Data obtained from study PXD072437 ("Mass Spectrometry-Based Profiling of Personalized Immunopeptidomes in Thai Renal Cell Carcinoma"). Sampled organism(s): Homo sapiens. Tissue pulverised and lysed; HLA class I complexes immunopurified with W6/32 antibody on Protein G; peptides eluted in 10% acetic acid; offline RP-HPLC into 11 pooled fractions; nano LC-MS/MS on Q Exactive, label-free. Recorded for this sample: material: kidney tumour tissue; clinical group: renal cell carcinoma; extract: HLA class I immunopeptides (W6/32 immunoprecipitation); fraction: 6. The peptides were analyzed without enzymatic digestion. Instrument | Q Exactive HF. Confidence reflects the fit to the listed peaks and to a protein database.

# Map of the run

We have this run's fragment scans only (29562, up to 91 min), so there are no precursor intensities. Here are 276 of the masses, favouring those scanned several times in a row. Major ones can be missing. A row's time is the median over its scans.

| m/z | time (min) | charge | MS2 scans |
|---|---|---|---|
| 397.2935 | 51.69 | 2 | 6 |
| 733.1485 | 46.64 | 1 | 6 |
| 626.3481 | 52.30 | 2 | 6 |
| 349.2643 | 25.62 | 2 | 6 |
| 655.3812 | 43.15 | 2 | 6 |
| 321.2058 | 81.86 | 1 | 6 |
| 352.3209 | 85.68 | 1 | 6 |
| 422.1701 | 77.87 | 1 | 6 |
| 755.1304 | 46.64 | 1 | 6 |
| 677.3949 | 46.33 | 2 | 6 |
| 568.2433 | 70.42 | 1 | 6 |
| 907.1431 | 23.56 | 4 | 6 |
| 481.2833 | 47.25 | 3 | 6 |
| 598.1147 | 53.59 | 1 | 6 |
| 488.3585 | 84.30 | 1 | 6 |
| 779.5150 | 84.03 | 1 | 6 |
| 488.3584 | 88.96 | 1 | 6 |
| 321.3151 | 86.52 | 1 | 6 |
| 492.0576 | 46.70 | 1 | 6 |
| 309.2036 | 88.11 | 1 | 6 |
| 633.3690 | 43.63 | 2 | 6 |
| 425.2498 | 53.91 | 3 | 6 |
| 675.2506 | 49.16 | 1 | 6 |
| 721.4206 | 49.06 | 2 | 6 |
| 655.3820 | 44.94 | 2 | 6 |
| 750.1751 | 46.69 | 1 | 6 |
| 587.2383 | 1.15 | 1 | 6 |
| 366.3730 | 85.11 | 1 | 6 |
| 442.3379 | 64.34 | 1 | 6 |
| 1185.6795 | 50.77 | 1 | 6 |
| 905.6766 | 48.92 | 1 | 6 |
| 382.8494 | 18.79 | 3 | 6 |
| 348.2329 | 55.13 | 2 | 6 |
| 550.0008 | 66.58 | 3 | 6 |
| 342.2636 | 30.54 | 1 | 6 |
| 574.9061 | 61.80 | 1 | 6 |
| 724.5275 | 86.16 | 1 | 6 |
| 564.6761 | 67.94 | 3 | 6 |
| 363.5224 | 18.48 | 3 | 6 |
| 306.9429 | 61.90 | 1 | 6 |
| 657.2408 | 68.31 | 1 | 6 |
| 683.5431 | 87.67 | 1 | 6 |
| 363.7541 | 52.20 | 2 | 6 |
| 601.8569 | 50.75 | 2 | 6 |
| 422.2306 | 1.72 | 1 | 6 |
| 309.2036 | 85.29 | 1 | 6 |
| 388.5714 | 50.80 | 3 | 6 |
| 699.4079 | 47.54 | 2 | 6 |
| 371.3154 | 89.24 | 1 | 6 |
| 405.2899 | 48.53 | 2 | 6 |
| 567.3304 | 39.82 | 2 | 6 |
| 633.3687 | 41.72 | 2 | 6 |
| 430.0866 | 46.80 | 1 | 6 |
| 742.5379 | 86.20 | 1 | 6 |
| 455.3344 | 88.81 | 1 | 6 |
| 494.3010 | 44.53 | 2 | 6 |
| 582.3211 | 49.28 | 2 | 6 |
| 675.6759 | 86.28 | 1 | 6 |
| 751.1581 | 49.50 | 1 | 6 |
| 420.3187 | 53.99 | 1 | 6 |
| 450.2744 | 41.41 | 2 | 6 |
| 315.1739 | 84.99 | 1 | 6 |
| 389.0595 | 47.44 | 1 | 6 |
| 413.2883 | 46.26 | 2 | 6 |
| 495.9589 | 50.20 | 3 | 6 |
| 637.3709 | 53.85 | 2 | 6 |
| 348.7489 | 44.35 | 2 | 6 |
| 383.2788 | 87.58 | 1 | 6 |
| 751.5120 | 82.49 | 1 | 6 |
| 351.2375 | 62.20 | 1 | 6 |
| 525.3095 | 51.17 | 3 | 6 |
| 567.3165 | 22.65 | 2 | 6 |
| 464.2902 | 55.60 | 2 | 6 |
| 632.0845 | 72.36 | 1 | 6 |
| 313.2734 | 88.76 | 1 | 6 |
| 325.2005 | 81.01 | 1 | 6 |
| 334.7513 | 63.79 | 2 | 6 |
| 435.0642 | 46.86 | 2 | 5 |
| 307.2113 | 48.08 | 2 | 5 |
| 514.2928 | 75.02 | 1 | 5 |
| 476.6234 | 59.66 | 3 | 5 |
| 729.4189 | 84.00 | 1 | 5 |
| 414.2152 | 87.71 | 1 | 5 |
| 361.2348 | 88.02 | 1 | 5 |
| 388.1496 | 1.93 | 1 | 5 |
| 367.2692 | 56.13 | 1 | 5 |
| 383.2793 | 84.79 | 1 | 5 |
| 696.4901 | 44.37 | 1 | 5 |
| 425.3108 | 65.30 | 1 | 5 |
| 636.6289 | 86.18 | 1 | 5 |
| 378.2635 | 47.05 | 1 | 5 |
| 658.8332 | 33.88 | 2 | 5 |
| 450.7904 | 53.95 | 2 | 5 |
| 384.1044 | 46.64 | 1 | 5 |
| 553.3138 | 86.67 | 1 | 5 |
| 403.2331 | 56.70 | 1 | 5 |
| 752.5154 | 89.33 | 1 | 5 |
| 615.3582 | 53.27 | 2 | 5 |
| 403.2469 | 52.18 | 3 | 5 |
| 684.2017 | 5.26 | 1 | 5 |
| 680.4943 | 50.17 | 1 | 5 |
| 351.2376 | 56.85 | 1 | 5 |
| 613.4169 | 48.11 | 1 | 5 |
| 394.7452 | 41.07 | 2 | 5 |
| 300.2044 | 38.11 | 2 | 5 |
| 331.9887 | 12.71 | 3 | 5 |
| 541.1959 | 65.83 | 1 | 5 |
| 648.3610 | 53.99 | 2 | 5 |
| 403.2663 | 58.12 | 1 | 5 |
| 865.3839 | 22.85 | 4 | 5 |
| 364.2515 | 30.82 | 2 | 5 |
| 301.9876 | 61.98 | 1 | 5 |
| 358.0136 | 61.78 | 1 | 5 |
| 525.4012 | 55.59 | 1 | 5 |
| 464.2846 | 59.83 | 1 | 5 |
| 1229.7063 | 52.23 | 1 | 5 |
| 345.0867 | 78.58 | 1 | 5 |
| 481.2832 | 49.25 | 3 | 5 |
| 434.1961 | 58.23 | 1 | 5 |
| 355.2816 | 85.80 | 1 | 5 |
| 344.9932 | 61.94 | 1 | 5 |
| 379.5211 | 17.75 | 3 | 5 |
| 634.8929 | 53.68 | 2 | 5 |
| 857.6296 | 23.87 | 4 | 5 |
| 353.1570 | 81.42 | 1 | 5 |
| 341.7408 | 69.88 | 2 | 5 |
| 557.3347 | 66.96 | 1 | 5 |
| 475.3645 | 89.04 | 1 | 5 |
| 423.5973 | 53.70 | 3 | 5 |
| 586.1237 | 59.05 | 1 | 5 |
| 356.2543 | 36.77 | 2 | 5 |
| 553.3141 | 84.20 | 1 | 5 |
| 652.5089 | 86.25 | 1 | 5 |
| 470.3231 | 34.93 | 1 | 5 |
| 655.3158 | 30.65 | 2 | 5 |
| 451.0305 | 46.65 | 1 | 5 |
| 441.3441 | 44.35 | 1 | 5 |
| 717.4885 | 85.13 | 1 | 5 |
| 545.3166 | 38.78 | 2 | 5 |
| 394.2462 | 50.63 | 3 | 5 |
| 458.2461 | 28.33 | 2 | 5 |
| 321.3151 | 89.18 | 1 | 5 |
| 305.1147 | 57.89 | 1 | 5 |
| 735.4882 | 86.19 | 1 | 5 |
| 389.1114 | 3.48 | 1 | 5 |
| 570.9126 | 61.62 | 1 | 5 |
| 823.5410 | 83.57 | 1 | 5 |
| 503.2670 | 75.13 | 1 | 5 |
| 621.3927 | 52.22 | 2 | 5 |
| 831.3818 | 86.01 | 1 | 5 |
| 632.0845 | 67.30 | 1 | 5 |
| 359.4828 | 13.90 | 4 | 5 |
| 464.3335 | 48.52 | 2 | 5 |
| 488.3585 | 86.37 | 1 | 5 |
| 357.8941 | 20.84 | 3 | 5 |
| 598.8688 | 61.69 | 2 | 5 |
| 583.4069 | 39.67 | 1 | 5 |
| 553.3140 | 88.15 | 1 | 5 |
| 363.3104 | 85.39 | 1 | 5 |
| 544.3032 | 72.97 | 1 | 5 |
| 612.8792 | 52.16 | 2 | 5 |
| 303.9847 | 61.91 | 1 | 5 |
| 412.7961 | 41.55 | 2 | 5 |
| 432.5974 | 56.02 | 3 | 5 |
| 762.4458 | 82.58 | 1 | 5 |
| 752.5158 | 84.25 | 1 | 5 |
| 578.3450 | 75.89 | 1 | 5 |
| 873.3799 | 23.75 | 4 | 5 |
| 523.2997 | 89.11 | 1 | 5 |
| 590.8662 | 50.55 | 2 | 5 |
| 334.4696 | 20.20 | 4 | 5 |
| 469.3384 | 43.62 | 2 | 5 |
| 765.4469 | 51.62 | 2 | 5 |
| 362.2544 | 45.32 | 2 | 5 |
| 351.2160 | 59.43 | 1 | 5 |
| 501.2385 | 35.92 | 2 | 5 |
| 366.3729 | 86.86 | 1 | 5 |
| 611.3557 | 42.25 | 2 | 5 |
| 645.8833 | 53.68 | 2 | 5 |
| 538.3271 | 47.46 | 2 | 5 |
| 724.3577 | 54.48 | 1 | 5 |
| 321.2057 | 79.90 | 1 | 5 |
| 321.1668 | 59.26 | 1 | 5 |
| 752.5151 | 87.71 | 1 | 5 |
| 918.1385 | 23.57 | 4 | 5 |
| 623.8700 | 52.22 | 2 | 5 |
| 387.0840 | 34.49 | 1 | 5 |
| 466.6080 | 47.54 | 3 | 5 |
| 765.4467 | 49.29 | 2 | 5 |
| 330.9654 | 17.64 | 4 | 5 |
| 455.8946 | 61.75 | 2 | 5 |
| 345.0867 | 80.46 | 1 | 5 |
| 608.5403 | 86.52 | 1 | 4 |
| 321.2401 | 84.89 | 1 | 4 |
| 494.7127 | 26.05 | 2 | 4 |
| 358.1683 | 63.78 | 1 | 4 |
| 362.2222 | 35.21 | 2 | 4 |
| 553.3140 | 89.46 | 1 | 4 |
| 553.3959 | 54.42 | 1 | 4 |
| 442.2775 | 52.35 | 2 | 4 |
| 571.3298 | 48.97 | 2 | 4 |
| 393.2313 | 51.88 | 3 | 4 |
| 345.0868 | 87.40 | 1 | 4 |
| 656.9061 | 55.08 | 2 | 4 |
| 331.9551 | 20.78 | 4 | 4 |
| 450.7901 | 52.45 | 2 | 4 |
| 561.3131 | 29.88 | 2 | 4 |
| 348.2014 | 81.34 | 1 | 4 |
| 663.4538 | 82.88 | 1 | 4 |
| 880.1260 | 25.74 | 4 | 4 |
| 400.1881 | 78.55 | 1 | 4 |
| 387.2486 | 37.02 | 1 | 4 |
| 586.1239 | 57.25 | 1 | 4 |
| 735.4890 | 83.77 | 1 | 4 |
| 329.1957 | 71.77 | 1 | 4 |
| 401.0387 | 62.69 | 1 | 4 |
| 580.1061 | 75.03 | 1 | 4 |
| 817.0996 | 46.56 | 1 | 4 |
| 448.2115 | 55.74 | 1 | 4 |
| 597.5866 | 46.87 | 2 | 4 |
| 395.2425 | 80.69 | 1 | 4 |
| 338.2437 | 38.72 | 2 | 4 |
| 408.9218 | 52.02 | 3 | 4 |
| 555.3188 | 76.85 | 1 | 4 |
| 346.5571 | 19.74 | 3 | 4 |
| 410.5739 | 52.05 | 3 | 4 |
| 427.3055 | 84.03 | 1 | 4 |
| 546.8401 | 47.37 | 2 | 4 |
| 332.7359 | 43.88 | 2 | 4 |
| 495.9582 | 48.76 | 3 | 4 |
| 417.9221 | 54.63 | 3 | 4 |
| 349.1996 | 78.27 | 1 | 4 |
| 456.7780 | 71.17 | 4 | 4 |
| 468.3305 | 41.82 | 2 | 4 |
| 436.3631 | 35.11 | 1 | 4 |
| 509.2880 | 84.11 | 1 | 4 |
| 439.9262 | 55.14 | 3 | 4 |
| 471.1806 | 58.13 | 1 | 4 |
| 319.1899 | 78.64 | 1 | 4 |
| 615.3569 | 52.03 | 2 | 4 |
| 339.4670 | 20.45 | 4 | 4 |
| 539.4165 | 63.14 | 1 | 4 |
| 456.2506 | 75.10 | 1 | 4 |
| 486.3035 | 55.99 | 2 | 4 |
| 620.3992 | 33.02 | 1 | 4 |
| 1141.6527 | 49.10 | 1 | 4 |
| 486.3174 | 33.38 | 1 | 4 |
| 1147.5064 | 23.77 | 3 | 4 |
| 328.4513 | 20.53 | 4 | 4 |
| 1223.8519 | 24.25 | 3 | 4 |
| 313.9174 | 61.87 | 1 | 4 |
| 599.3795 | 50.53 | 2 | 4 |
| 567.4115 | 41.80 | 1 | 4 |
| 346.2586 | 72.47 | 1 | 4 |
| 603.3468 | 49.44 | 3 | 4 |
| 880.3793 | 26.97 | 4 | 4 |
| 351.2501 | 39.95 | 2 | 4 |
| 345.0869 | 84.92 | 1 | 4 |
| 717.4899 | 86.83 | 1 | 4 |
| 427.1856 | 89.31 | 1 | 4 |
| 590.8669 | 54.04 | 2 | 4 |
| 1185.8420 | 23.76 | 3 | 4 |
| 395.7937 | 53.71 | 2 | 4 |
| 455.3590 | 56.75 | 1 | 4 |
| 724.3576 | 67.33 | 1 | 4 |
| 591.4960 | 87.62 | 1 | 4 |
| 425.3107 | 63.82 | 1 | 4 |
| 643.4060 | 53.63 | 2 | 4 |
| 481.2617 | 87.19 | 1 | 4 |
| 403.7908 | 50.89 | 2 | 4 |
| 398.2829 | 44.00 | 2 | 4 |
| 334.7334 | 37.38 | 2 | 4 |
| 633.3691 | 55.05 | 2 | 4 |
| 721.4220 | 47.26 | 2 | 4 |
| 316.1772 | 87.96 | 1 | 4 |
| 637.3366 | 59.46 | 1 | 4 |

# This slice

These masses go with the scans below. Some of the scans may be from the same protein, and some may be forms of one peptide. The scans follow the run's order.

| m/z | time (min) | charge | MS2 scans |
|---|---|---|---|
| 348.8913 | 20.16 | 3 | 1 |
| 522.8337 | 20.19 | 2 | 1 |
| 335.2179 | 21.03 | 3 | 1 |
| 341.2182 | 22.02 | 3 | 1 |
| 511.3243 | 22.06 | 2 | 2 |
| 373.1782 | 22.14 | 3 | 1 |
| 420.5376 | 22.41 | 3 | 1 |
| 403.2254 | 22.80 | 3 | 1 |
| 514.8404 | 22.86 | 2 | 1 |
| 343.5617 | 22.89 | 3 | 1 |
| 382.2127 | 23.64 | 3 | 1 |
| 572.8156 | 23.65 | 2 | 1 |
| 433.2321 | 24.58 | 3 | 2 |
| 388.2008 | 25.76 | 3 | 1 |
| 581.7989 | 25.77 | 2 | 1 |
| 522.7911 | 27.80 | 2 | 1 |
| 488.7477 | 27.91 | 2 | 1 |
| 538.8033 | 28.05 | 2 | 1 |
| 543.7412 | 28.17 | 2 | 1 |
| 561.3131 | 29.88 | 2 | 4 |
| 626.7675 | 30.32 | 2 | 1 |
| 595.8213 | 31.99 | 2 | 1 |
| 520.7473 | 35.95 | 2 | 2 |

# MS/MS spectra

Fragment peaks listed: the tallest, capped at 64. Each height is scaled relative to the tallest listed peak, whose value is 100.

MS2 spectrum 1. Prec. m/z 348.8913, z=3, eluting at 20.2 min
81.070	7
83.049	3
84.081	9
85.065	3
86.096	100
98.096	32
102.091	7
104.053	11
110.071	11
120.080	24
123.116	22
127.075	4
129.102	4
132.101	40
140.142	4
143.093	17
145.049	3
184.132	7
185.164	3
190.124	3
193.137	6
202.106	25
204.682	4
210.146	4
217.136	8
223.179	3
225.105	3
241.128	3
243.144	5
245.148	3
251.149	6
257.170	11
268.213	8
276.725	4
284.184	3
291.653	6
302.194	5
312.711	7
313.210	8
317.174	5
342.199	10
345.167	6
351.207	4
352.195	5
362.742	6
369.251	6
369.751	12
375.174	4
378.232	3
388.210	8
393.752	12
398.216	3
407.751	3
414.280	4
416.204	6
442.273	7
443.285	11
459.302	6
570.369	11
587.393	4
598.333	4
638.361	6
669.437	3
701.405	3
Peak labels: immonium L/I 86.096; y1 132.101; immonium M 104.053; b5 570.369; b6-H2O++ 342.199; immonium K-NH3 84.081; b4 442.273; y5++ 302.194; a4 414.280; b6++ 351.207; b2-NH3 241.128; b7++ 407.751; b6 701.405
Likeliest peptide: TRAIKMLVL
Reliability: confident

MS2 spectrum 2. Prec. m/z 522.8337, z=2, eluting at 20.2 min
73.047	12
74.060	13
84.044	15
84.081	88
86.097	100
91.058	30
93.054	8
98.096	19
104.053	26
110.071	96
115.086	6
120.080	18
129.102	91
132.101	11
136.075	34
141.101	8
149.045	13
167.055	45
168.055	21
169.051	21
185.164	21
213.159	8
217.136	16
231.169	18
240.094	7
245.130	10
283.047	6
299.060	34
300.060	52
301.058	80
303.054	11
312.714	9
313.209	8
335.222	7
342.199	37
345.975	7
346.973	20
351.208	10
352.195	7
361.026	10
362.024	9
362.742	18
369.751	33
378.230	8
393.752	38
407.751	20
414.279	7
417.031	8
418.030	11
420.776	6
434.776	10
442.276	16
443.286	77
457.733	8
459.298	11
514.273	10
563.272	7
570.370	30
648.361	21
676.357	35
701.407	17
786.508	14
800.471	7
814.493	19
The same neutral mass as scan 1, at another charge and at about the same time. Shared peaks include scan 1's b4, b5, b6, b6++, b7++ and y1.
Peak labels: immonium L/I 86.097; immonium K-NH3 84.081; b6-H2O++ 342.199; b5 570.370; immonium M 104.053; b7++ 407.751; b7 814.493; y2 231.169; b6 701.407; b4 442.276; a1 74.060; y1 132.101; b6++ 351.208; y2-H2O 213.159; a4 414.279
Likeliest peptide: TRAIKMLVL
Reliability: confident

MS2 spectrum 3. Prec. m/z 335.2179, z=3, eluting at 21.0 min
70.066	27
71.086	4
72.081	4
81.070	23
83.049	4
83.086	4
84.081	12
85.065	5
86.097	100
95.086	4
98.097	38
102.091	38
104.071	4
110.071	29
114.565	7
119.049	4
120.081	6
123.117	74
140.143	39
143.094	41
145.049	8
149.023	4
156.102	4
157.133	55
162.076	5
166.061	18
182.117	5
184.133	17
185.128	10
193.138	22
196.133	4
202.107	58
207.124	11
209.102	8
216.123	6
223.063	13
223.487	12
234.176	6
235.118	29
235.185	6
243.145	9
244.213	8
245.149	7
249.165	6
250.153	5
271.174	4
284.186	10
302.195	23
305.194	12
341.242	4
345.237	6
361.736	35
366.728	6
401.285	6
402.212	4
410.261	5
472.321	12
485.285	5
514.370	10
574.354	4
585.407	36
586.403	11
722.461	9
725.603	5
Peak labels: immonium L/I 86.097; a2 157.133; y5 585.407; y6++ 361.736; immonium H 110.071; immonium P 70.066; y4 514.370; b2 185.128; y6 722.461; y3 401.285; y7++ 410.261; y2-NH3 271.174
Likeliest peptide: ALPHAILRL
Reliability: confident

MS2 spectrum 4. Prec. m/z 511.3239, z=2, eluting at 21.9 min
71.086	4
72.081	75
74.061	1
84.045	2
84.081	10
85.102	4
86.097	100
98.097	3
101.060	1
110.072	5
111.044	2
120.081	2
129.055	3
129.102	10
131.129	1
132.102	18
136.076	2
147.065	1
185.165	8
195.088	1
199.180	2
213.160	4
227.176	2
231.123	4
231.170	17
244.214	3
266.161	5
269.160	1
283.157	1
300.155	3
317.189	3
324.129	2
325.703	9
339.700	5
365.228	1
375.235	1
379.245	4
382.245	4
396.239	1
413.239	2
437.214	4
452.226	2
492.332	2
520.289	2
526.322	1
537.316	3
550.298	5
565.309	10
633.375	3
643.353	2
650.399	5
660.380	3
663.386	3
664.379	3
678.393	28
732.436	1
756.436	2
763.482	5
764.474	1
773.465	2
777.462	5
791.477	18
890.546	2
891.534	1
Peak labels: immonium L/I 86.097; immonium V 72.081; b6 678.393; b7 791.477; y1 132.102; y2 231.170; b5 565.309; immonium K-NH3 84.081; b6++ 339.700; b2 266.161; immonium H 110.072; a6 650.399; a7 763.482; y2-H2O 213.160; HGEI internal 437.214; GEI internal 300.155; b6-H2O 660.380; a5 537.316; II-CO internal 199.180; b4 452.226; b8 890.546; HGE internal 324.129; GEII internal 413.239; immonium E-H2O 84.045; b7-H2O 773.465; II internal 227.176; HG internal 195.088; b5++ 283.157; b7++ 396.239
Likeliest peptide: KHGEIIIVL
Reliability: confident

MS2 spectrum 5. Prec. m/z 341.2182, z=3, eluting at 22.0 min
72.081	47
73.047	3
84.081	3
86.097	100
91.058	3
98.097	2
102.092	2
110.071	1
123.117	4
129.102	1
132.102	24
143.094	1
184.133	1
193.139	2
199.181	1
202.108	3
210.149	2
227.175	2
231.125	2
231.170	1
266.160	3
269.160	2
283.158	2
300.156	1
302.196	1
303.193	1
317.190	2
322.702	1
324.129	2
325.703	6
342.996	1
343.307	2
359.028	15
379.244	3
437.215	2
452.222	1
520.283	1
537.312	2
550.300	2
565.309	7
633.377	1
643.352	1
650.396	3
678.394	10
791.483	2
Same neutral mass as scan 4, in a different charge state and at about the same time. Shared peaks include that scan's b2, b4, b5, b5++, b6, b7, y1 and y2.
Peak labels: immonium L/I 86.097; immonium V 72.081; y1 132.102; b6 678.394; b5 565.309; immonium K-NH3 84.081; a6 650.396; b2 266.160; HGEI internal 437.215; II internal 227.175; b7 791.483; HGE internal 324.129; a5 537.312; b5++ 283.158; II-CO internal 199.181; immonium H 110.071; GEI internal 300.156; y2 231.170; b4 452.222
Likeliest peptide: KHGEIIIVL
Reliability: confident

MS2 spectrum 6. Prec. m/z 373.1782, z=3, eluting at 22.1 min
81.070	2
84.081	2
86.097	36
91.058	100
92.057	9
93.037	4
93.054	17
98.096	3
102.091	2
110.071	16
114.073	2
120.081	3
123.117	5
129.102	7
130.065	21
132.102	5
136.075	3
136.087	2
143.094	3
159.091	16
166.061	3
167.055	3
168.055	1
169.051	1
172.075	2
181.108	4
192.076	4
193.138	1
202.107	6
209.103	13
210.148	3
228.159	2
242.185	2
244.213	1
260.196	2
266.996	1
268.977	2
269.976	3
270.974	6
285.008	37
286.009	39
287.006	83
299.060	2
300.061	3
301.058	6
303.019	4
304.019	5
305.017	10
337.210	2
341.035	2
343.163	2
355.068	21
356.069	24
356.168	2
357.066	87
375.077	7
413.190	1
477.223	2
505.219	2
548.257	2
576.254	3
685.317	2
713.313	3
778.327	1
Peak labels: immonium L/I 86.097; immonium W 159.091; immonium H 110.071; b2 209.103; y1 132.102; a2 181.108; immonium Y 136.075; b6 713.313; immonium F 120.081; b5 576.254; a6 685.317; a5 548.257; b3 356.168; b4 413.190
Likeliest peptide: AHFGYHWSL
Reliability: confident

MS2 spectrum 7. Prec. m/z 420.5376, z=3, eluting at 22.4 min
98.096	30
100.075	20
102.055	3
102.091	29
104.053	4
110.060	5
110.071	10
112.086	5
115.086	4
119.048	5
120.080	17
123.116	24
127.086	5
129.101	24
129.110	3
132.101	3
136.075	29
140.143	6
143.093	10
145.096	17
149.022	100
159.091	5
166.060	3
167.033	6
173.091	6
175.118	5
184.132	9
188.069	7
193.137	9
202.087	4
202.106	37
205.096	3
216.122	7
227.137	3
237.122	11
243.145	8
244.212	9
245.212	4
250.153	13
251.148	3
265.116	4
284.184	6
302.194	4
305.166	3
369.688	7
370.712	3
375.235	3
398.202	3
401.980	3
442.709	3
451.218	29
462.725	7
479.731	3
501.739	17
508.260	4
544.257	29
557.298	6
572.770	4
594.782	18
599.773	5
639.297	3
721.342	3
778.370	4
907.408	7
Peak labels: y7++ 544.257; immonium Y 136.075; y8++ 594.782; immonium F 120.080; a2 145.096; y6-NH3 907.408; y6++ 462.725; b2 173.091; immonium W 159.091; immonium R-NH3 112.086; y5-NH3 778.370; y3 508.260; immonium M 104.053; y1 205.096; y4 639.297; y5++ 398.202; immonium E 102.055
Likeliest peptide: ATYERMFRW
Reliability: confident

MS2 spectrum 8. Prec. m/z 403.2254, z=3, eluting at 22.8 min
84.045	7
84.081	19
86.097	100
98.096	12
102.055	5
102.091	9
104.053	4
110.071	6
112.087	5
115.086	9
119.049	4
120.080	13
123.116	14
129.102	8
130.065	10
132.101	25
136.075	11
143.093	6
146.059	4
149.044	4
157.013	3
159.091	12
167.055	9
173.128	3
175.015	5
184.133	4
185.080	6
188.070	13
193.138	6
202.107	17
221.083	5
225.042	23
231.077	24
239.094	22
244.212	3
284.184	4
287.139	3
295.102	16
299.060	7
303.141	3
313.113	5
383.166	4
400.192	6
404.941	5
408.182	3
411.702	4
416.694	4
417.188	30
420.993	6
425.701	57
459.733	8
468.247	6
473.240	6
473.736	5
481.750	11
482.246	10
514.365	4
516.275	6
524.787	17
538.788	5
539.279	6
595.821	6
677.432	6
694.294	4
Peak labels: immonium L/I 86.097; b6++ 425.701; b6-NH3++ 417.188; y1 132.101; immonium Y 136.075; b7++ 482.246; immonium Q-NH3 84.045; b7-H2O++ 473.240; y5 677.432; b3 400.192; immonium R-NH3 112.087; b8++ 538.788; y4 514.365; b3-NH3 383.166; b6-H2O++ 416.694; immonium M 104.053; b5 694.294
Likeliest peptide: QRDMYRILL
Reliability: confident

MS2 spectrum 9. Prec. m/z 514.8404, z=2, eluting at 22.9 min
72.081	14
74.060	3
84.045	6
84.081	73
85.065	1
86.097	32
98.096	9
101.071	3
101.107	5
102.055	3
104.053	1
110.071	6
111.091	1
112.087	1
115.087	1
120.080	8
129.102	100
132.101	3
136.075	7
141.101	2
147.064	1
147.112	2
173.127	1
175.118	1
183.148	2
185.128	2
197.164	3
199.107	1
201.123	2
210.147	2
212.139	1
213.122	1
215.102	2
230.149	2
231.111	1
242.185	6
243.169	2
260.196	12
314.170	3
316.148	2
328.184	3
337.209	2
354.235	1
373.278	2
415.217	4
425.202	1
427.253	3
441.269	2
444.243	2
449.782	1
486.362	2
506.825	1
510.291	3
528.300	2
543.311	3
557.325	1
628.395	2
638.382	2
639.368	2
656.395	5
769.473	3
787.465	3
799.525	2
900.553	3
Peak labels: immonium K-NH3 84.081; immonium L/I 86.097; immonium V 72.081; y2 260.196; y2-H2O 242.185; a1 101.107; b6 656.395; TVDV internal 415.217; DVL internal 328.184; b7 769.473; b5 543.311; immonium T 74.060; VDVL internal 427.253; y1 132.101; VDV internal 314.170; y2-NH3 243.169; TVD internal 316.148; DVLL internal 441.269; b4 444.243; b2 230.149; y3 373.278; b6-H2O 638.382; y4 486.362; a6 628.395; b6-NH3 639.368; y7 799.525; b2-NH3 213.122; b2-H2O 212.139
Likeliest peptide: KTVDVLLKL
Reliability: confident

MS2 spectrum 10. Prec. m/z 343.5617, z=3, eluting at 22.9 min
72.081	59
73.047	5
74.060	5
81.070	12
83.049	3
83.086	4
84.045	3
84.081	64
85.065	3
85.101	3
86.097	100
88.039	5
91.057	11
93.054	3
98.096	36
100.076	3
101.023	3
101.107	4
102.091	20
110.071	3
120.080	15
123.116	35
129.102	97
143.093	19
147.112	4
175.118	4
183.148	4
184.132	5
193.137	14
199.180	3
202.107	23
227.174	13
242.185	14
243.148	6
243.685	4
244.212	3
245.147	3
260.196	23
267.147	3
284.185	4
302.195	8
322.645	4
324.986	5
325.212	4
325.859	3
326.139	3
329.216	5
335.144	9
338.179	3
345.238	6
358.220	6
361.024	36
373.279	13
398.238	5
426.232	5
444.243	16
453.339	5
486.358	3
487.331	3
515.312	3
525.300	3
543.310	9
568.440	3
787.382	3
Same neutral mass as scan 9, at another charge and at about the same time. Recurring here: scan 9's b4, b5, y2, y3 and y4.
Peak labels: immonium L/I 86.097; immonium K-NH3 84.081; immonium V 72.081; y2 260.196; b4 444.243; y2-H2O 242.185; y3 373.279; b5 543.310; immonium D 88.039; immonium T 74.060; b3 329.216; b4-H2O 426.232; a1 101.107; y4++ 243.685; a5 515.312; b5-H2O 525.300; y4 486.358
Likeliest peptide: KTVDVLLKL
Reliability: confident

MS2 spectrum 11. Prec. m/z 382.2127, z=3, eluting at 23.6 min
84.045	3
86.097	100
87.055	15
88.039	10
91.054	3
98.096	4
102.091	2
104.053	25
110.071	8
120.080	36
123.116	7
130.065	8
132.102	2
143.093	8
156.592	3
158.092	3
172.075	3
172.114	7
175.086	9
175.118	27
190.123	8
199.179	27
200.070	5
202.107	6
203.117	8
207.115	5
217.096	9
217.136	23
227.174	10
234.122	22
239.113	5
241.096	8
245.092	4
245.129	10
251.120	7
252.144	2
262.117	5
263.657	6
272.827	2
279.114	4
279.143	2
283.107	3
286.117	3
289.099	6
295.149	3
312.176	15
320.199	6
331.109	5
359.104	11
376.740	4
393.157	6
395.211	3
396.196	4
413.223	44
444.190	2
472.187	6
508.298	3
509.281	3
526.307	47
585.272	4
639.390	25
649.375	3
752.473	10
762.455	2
Peak labels: immonium L/I 86.097; y4 526.307; y3 413.223; immonium F 120.080; LI-CO internal 199.179; y1 175.118; immonium M 104.053; y5 639.390; ML-CO internal 217.136; a2 234.122; y2 312.176; a1 87.055; y6 752.473; ML internal 245.129; LI internal 227.174; immonium H 110.071; FM-CO internal 251.120; b3 393.157; y4++ 263.657; y5++ 320.199; b2 262.117; y3++ 207.115; TH internal 239.113; FM internal 279.114; y3-NH3 396.196; b2-NH3 245.092; y6++ 376.740; y2++ 156.592; y2-NH3 295.149; y4-H2O 508.298; y3-H2O 395.211; y4-NH3 509.281; y1-NH3 158.092
Likeliest peptide: NFMLIITHR
Reliability: fairly confident

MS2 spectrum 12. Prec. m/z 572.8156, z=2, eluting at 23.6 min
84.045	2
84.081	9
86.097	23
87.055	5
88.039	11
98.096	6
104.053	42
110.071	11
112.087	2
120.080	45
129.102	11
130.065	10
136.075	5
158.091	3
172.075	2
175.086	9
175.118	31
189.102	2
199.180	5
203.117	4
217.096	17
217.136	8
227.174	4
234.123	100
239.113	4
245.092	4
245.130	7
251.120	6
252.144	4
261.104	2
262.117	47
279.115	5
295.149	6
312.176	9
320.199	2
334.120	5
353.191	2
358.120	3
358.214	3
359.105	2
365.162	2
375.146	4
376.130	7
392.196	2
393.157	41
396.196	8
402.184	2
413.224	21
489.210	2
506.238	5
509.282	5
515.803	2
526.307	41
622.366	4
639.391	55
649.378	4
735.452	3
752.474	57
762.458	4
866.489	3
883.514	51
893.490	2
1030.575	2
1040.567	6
The same neutral mass as scan 11, at another charge and at about the same time. Recurring here: scan 11's b3, y1, y2, y3, y4, y5, y5++ and y6.
Peak labels: a2 234.123; y6 752.474; y5 639.391; y7 883.514; b2 262.117; immonium F 120.080; immonium M 104.053; b3 393.157; y4 526.307; y1 175.118; immonium L/I 86.097; y3 413.224; immonium H 110.071; y2 312.176; ML-CO internal 217.136; y3-NH3 396.196; ML internal 245.130; b3-NH3 376.130; y2-NH3 295.149; FM-CO internal 251.120; FM internal 279.115; b4 506.238; y4-NH3 509.282; LI-CO internal 199.180; a1 87.055; TH internal 239.113; b3-H2O 375.146; y5-NH3 622.366; b2-NH3 245.092; LI internal 227.174; y6-NH3 735.452; y7-NH3 866.489; y1-NH3 158.091; MLI internal 358.214; FML internal 392.196; b4-NH3 489.210; y5++ 320.199; a3 365.162; immonium R-NH3 112.087; y8 1030.575
Likeliest peptide: NFMLIITHR
Reliability: fairly confident

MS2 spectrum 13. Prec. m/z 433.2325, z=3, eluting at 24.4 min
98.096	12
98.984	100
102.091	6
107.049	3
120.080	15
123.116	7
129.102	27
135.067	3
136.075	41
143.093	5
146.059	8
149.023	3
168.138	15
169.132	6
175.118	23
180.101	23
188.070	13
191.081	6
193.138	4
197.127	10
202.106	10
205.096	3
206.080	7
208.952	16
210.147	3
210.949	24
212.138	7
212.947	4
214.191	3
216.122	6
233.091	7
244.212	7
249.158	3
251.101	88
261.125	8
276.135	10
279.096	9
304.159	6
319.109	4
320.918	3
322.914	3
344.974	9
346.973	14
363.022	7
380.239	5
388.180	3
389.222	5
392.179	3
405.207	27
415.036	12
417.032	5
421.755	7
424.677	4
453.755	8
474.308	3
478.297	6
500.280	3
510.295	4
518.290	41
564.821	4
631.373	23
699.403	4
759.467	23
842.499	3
Peak labels: a2 251.101; immonium Y 136.075; y4 518.290; y3 405.207; y5 631.373; y6 759.467; y1 175.118; b2 279.096; y7++ 453.755; y7-CH4SO++ 421.755; y8-CH4SO++ 478.297; y2 304.159; y6++ 380.239; LM(+15.99)K internal 389.222; y8++ 510.295; y7-CH4SO 842.499; y3-NH3 388.180; y4-H2O 500.280; b3 392.179
Likeliest peptide: DYLM(+15.99)KILTER
Reliability: confident

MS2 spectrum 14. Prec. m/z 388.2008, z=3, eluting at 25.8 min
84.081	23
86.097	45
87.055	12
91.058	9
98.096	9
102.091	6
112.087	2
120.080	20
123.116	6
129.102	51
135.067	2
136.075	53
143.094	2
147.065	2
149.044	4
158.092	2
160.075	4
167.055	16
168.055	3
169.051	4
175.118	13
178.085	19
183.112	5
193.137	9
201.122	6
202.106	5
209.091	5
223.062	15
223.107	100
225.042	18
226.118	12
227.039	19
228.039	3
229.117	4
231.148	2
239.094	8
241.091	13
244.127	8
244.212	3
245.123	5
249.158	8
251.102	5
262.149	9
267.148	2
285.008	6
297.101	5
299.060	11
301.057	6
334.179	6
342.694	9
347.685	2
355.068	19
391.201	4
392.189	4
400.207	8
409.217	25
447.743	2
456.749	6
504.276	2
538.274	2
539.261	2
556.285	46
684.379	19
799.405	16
Peak labels: a2 223.107; immonium Y 136.075; y4 556.285; immonium L/I 86.097; y3 409.217; immonium K-NH3 84.081; immonium F 120.080; y5 684.379; y6 799.405; y1 175.118; y2 262.149; y5++ 342.694; DK internal 244.127; y6++ 400.207; LD-CO internal 201.122; y5-NH3++ 334.179; y7++ 456.749; b2 251.102; y2-NH3 245.123; y6-H2O++ 391.201; y3-NH3 392.189; LD internal 229.117; y8++ 538.274; y7-H2O++ 447.743; LDKF internal 504.276; y4-NH3 539.261; immonium R-NH3 112.087; y1-NH3 158.092
Likeliest peptide: SYLDKFFSR
Reliability: confident

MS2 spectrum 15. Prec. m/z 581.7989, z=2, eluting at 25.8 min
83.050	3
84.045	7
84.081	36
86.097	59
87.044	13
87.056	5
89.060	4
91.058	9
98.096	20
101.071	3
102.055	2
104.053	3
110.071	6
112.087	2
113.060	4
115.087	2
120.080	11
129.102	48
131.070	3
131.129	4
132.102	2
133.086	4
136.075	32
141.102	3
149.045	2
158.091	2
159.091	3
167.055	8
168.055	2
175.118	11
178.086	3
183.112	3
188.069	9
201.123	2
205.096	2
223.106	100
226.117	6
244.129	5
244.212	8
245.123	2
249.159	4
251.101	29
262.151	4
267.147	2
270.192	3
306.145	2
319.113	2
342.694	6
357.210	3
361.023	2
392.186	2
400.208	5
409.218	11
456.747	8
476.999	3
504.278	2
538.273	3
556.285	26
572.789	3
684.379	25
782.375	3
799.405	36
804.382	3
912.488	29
The same neutral mass as scan 14, in a different charge state and at about the same time. Recurring here: that scan's y3, y4, y5, y5++, y6, y6++, y7++ and y8++.
Peak labels: a2 223.106; immonium L/I 86.097; immonium K-NH3 84.081; y6 799.405; immonium Y 136.075; b2 251.101; y7 912.488; y4 556.285; y5 684.379; immonium F 120.080; y1 175.118; y3 409.218; y7++ 456.747; y5++ 342.694; DK internal 244.129; y6++ 400.208; y2 262.151; y6-NH3 782.375; y8++ 538.273; precursor-H2O++ 572.789; LDK internal 357.210; immonium R-NH3 112.087; y1-NH3 158.091; y3-NH3 392.186; LDKF internal 504.278; y2-NH3 245.123
Likeliest peptide: SYLDKFFSR
Reliability: confident

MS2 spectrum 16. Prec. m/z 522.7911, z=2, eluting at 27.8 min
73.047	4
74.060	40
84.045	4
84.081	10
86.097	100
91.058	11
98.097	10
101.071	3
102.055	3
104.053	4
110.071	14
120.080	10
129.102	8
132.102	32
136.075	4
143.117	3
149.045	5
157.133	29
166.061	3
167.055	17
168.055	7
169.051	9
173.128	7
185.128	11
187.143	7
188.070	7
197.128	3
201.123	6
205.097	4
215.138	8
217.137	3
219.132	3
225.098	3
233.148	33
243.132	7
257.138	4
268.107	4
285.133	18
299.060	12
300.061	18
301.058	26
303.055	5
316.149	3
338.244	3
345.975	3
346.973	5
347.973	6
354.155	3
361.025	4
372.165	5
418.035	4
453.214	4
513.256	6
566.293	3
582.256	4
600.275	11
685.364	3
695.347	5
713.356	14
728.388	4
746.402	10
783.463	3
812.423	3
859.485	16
Peak labels: immonium L/I 86.097; immonium T 74.060; y2 233.148; y1 132.102; b2 285.133; immonium H 110.071; b6 713.356; b5 600.275; immonium F 120.080; y2-H2O 215.138; EL internal 243.132; VT-CO internal 173.128; VT internal 201.123; b6-H2O 695.347; b3 372.165; immonium E-H2O 84.045; a2 257.138; SVE internal 316.149; a6 685.364; immonium E 102.055; b3-H2O 354.155; b7 812.423; HS internal 225.098
Likeliest peptide: FHSVELVTL
Reliability: confident

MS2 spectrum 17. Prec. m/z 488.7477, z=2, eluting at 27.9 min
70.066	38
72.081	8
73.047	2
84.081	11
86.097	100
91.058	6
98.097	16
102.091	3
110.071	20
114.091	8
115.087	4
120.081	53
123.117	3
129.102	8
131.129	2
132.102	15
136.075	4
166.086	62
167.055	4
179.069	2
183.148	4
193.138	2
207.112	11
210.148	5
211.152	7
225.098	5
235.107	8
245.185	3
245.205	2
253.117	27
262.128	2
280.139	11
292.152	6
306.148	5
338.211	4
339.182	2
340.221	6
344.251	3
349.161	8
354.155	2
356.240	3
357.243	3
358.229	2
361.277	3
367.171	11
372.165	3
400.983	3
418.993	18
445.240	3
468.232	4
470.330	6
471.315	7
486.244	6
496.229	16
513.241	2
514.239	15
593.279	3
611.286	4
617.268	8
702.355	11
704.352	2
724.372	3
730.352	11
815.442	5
Peak labels: immonium L/I 86.097; y1 166.086; immonium F 120.081; immonium P 70.066; y2 253.117; immonium H 110.071; b5-H2O 496.229; b5 514.239; b4 367.171; b3 280.139; b4-H2O 349.161; y2-H2O 235.107; a5 486.244; HS internal 225.098; b6++ 306.148; a2 115.087; b6 611.286; HSF internal 372.165; b7 724.372; y4-H2O 445.240; b6-H2O 593.279; b3-H2O 262.128; HSF-H2O internal 354.155
Likeliest peptide: AAHSFPLSF
Reliability: confident

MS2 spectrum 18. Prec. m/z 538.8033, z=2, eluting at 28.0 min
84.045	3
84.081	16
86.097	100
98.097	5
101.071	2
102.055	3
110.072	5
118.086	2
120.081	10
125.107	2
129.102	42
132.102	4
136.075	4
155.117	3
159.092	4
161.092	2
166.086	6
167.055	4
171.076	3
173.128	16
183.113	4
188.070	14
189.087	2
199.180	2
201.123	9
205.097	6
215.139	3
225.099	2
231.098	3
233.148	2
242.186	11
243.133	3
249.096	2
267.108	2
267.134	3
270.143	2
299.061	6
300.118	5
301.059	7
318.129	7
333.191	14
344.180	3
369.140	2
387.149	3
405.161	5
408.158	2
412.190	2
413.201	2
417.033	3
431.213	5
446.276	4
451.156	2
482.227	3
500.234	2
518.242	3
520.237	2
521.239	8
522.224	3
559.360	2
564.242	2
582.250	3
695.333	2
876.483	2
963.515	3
Peak labels: immonium L/I 86.097; immonium K-NH3 84.081; a2 173.128; y2 333.191; LK internal 242.186; b2 201.123; STE internal 318.129; y1 205.097; SSTE internal 405.161; STEI internal 431.213; STE-H2O internal 300.118; b2-H2O 183.113; y3 446.276; immonium W 159.092; y8 963.515; EI internal 243.133; b5 518.242; TEI internal 344.180; EI-CO internal 215.139; immonium E 102.055; immonium E-H2O 84.045; ST-H2O internal 171.076; TE internal 231.098; b3-H2O 270.143; y4 559.360; b5-H2O 500.234; ST internal 189.087; y7 876.483; ST-CO internal 161.092
Likeliest peptide: LSSTEILKW
Reliability: confident

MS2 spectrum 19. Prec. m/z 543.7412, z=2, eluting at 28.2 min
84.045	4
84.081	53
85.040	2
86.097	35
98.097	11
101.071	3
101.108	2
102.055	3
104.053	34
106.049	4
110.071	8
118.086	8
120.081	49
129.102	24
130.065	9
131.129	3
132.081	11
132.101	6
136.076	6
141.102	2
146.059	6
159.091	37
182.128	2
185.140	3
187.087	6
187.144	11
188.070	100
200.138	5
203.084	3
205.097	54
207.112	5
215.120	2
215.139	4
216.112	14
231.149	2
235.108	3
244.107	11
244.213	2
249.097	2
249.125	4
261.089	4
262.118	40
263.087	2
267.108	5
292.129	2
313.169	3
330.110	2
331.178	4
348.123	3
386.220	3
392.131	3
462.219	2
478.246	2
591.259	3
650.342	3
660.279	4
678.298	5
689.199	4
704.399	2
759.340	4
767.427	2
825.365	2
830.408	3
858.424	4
Peak labels: y1 205.097; immonium K-NH3 84.081; immonium F 120.081; y2 262.118; immonium W 159.091; immonium M 104.053; y2-H2O 244.107; y1-H2O 187.087; b6 678.298; b2 200.138; b6-H2O 660.279; immonium E-H2O 84.045; b3 331.178; immonium E 102.055; b3-H2O 313.169; MME internal 392.131; b5 591.259; MES internal 348.123; b4 462.219; a1 101.108; b2-H2O 182.128; b7 825.365; SFG internal 292.129; MES-H2O internal 330.110
Likeliest peptide: KAMMESFGW
Reliability: confident

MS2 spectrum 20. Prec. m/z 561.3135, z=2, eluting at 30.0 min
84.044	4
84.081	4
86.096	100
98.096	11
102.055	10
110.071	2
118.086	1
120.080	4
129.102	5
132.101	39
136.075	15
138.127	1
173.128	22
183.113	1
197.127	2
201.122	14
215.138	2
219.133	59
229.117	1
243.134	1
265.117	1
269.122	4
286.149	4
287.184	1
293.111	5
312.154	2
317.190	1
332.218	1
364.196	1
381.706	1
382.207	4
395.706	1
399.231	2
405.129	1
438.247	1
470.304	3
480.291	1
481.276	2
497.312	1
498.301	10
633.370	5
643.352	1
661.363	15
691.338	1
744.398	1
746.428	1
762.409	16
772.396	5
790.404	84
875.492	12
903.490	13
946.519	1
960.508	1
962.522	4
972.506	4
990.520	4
Peak labels: immonium L/I 86.096; b6 790.404; y2 219.133; y1 132.101; a6 762.409; b5 661.363; immonium Y 136.075; y2-H2O 201.122; b7 903.490; a7 875.492; b4 498.301; a1 102.055; YE internal 293.111; a5 633.370; b6-H2O 772.396; b8 990.520; b8-H2O 972.506; a8 962.522; b2 286.149; b2-NH3 269.122; immonium E-H2O 84.044; b3-NH3 382.207; a4 470.304; b3 399.231; b4-NH3 481.276; EI-CO internal 215.138; b5-H2O 643.352; b6++ 395.706; y3 332.218; YE-CO internal 265.117; EI internal 243.134; b4-H2O 480.291
Likeliest peptide: ERLVYEISL
Reliability: confident

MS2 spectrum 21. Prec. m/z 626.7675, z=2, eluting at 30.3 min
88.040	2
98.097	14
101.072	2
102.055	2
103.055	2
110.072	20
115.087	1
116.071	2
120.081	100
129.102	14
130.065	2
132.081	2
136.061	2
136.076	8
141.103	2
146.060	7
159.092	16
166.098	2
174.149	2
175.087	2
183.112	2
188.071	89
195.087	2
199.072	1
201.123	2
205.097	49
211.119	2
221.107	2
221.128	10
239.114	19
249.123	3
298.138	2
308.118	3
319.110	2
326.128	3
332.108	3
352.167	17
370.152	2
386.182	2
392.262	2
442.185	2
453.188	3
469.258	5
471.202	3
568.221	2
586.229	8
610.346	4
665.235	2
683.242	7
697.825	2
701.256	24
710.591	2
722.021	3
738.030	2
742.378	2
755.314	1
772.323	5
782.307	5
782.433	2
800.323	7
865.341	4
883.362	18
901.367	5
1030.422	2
Peak labels: immonium F 120.081; y1 205.097; b6 701.256; immonium H 110.072; b2 239.114; b8-H2O 883.362; y2 352.167; immonium W 159.092; TF-CO internal 221.128; b5 586.229; b6-H2O 683.242; b7 800.323; b7-H2O 782.307; b8 901.367; TF internal 249.123; b4-H2O 453.188; TDD internal 332.108; b4 471.202; b8-H2O++ 442.185; a2 211.119; b3 370.152; b5-H2O 568.221; immonium D 88.040; VT-H2O internal 183.112; b9-H2O 1030.422; VT internal 201.123
Likeliest peptide: HTMTDDVTFW
Reliability: confident

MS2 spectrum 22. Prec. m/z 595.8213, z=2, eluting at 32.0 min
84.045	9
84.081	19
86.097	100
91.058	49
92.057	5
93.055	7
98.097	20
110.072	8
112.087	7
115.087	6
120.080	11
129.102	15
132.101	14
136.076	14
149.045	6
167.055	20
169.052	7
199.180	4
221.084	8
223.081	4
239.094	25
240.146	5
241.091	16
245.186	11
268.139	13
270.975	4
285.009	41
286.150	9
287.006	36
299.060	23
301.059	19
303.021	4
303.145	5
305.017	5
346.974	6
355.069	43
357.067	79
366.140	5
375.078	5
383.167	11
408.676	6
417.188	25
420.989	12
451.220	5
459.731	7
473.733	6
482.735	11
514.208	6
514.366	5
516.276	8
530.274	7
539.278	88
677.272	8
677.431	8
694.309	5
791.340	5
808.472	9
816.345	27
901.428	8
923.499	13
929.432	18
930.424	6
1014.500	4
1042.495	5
Relative to scan 8, this peptide measures about 17.03 Da lighter. Shared peaks include that scan's y1, y4 and y5. Shifted by that mass, divided by the ion's charge: scan 8's b3 to 383.167, b5 to 677.272, b6++ to 417.188, b7++ to 473.733, b8++ to 530.274.
Peak labels: immonium L/I 86.097; b6-NH3 816.345; b6++ 417.188; b7-NH3 929.432; immonium Y 136.076; y1 132.101; y7 923.499; b2 268.139; y2 245.186; b3 383.167; a1 84.045; y6 808.472; y5 677.431; b5 677.272; immonium R-NH3 112.087; b8++ 530.274; b4 514.208; b6-NH3++ 408.676; b7++ 473.733; b3-NH3 366.140; b8-NH3 1042.495; a2 240.146; y4 514.366
Likeliest peptide: (-17.03)-QRDMYRILL
Reliability: confident

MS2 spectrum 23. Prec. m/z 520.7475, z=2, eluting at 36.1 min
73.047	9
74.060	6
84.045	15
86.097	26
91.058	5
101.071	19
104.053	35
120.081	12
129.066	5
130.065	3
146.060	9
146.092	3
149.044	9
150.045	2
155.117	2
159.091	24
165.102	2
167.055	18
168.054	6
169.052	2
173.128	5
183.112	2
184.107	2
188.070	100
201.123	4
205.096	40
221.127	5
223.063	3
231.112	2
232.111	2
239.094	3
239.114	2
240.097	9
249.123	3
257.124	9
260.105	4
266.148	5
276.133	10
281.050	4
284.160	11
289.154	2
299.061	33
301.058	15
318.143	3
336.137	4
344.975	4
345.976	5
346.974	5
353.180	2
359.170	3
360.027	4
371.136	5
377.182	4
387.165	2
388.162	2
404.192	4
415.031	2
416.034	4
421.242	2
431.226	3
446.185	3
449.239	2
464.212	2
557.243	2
Peak labels: y1 205.096; immonium M 104.053; immonium L/I 86.097; immonium W 159.091; immonium Q 101.071; immonium Q-NH3 84.045; immonium F 120.081; b3-H2O 284.160; immonium T 74.060; a2 173.128; y2 336.137; TFQ internal 377.182; FQQ internal 404.192; b2 201.123; b4-H2O 431.226; y3-H2O 446.185; TFQ-H2O internal 359.170; a4 421.242; b2-H2O 183.112; b4 449.239; STFQ internal 464.212; QQM internal 388.162
Likeliest peptide: LSTFQQMW
Reliability: leaning

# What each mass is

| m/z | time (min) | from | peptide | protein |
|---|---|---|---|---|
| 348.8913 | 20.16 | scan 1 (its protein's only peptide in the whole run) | TRAIKMLVL | EIF4A3 (rests on one peptide) |
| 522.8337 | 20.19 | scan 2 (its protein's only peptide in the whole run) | TRAIKMLVL | EIF4A3 (rests on one peptide) |
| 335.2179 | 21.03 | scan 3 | ALPHAILRL | ACTG1 (or a close relative) |
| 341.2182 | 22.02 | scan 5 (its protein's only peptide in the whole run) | KHGEIIIVL | STAM2 (rests on one peptide) |
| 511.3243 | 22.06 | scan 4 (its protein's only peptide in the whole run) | KHGEIIIVL | STAM2 (rests on one peptide) |
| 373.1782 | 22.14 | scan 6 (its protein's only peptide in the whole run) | AHFGYHWSL | NDUFA1 (rests on one peptide) |
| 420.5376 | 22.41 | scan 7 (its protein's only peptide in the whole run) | ATYERMFRW | MYH9 (rests on one peptide) |
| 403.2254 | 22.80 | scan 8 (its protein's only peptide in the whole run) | QRDMYRILL | TPR (rests on one peptide) |
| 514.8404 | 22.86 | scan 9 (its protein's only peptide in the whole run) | KTVDVLLKL | BTAF1 (rests on one peptide) |
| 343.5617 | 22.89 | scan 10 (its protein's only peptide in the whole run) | KTVDVLLKL | BTAF1 (rests on one peptide) |
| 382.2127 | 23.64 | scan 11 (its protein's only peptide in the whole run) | NFMLIITHR | FAF1 (rests on one peptide) |
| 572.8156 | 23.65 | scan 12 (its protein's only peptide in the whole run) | NFMLIITHR | FAF1 (rests on one peptide) |
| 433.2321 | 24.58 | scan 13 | DYLM(+15.99)KILTER | ACTG1 (or a close relative) |
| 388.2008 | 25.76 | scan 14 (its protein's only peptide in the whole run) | SYLDKFFSR | MAPK6 (rests on one peptide) |
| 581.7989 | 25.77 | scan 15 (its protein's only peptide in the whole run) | SYLDKFFSR | MAPK6 (rests on one peptide) |
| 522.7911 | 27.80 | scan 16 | FHSVELVTL | SLIT3 |
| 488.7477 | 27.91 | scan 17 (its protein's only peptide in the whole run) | AAHSFPLSF | HEY2 (rests on one peptide) |
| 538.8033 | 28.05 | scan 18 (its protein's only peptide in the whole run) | LSSTEILKW | NF1 (rests on one peptide) |
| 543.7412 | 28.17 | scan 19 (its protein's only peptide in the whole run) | KAMMESFGW | ABHD4 (rests on one peptide) |
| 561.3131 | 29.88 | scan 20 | ERLVYEISL | AOC3 |
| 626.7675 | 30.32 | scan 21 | HTMTDDVTFW | CLTC |
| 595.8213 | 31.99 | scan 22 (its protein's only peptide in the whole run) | (-17.03)-QRDMYRILL | TPR (rests on one peptide) |
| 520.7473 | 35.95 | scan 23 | LSTFQQMW (uncertain) | ACTG1 (or a close relative), if the peptide is right |

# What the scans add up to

- Scans 3 and 13: 2 peptides of Actin, cytoplasmic 2 (ACTG1, P63261). These scans cover residues 170-178 and 187-196 of its 375 residues. Each could also come from a close relative. Scan 23 may belong here too.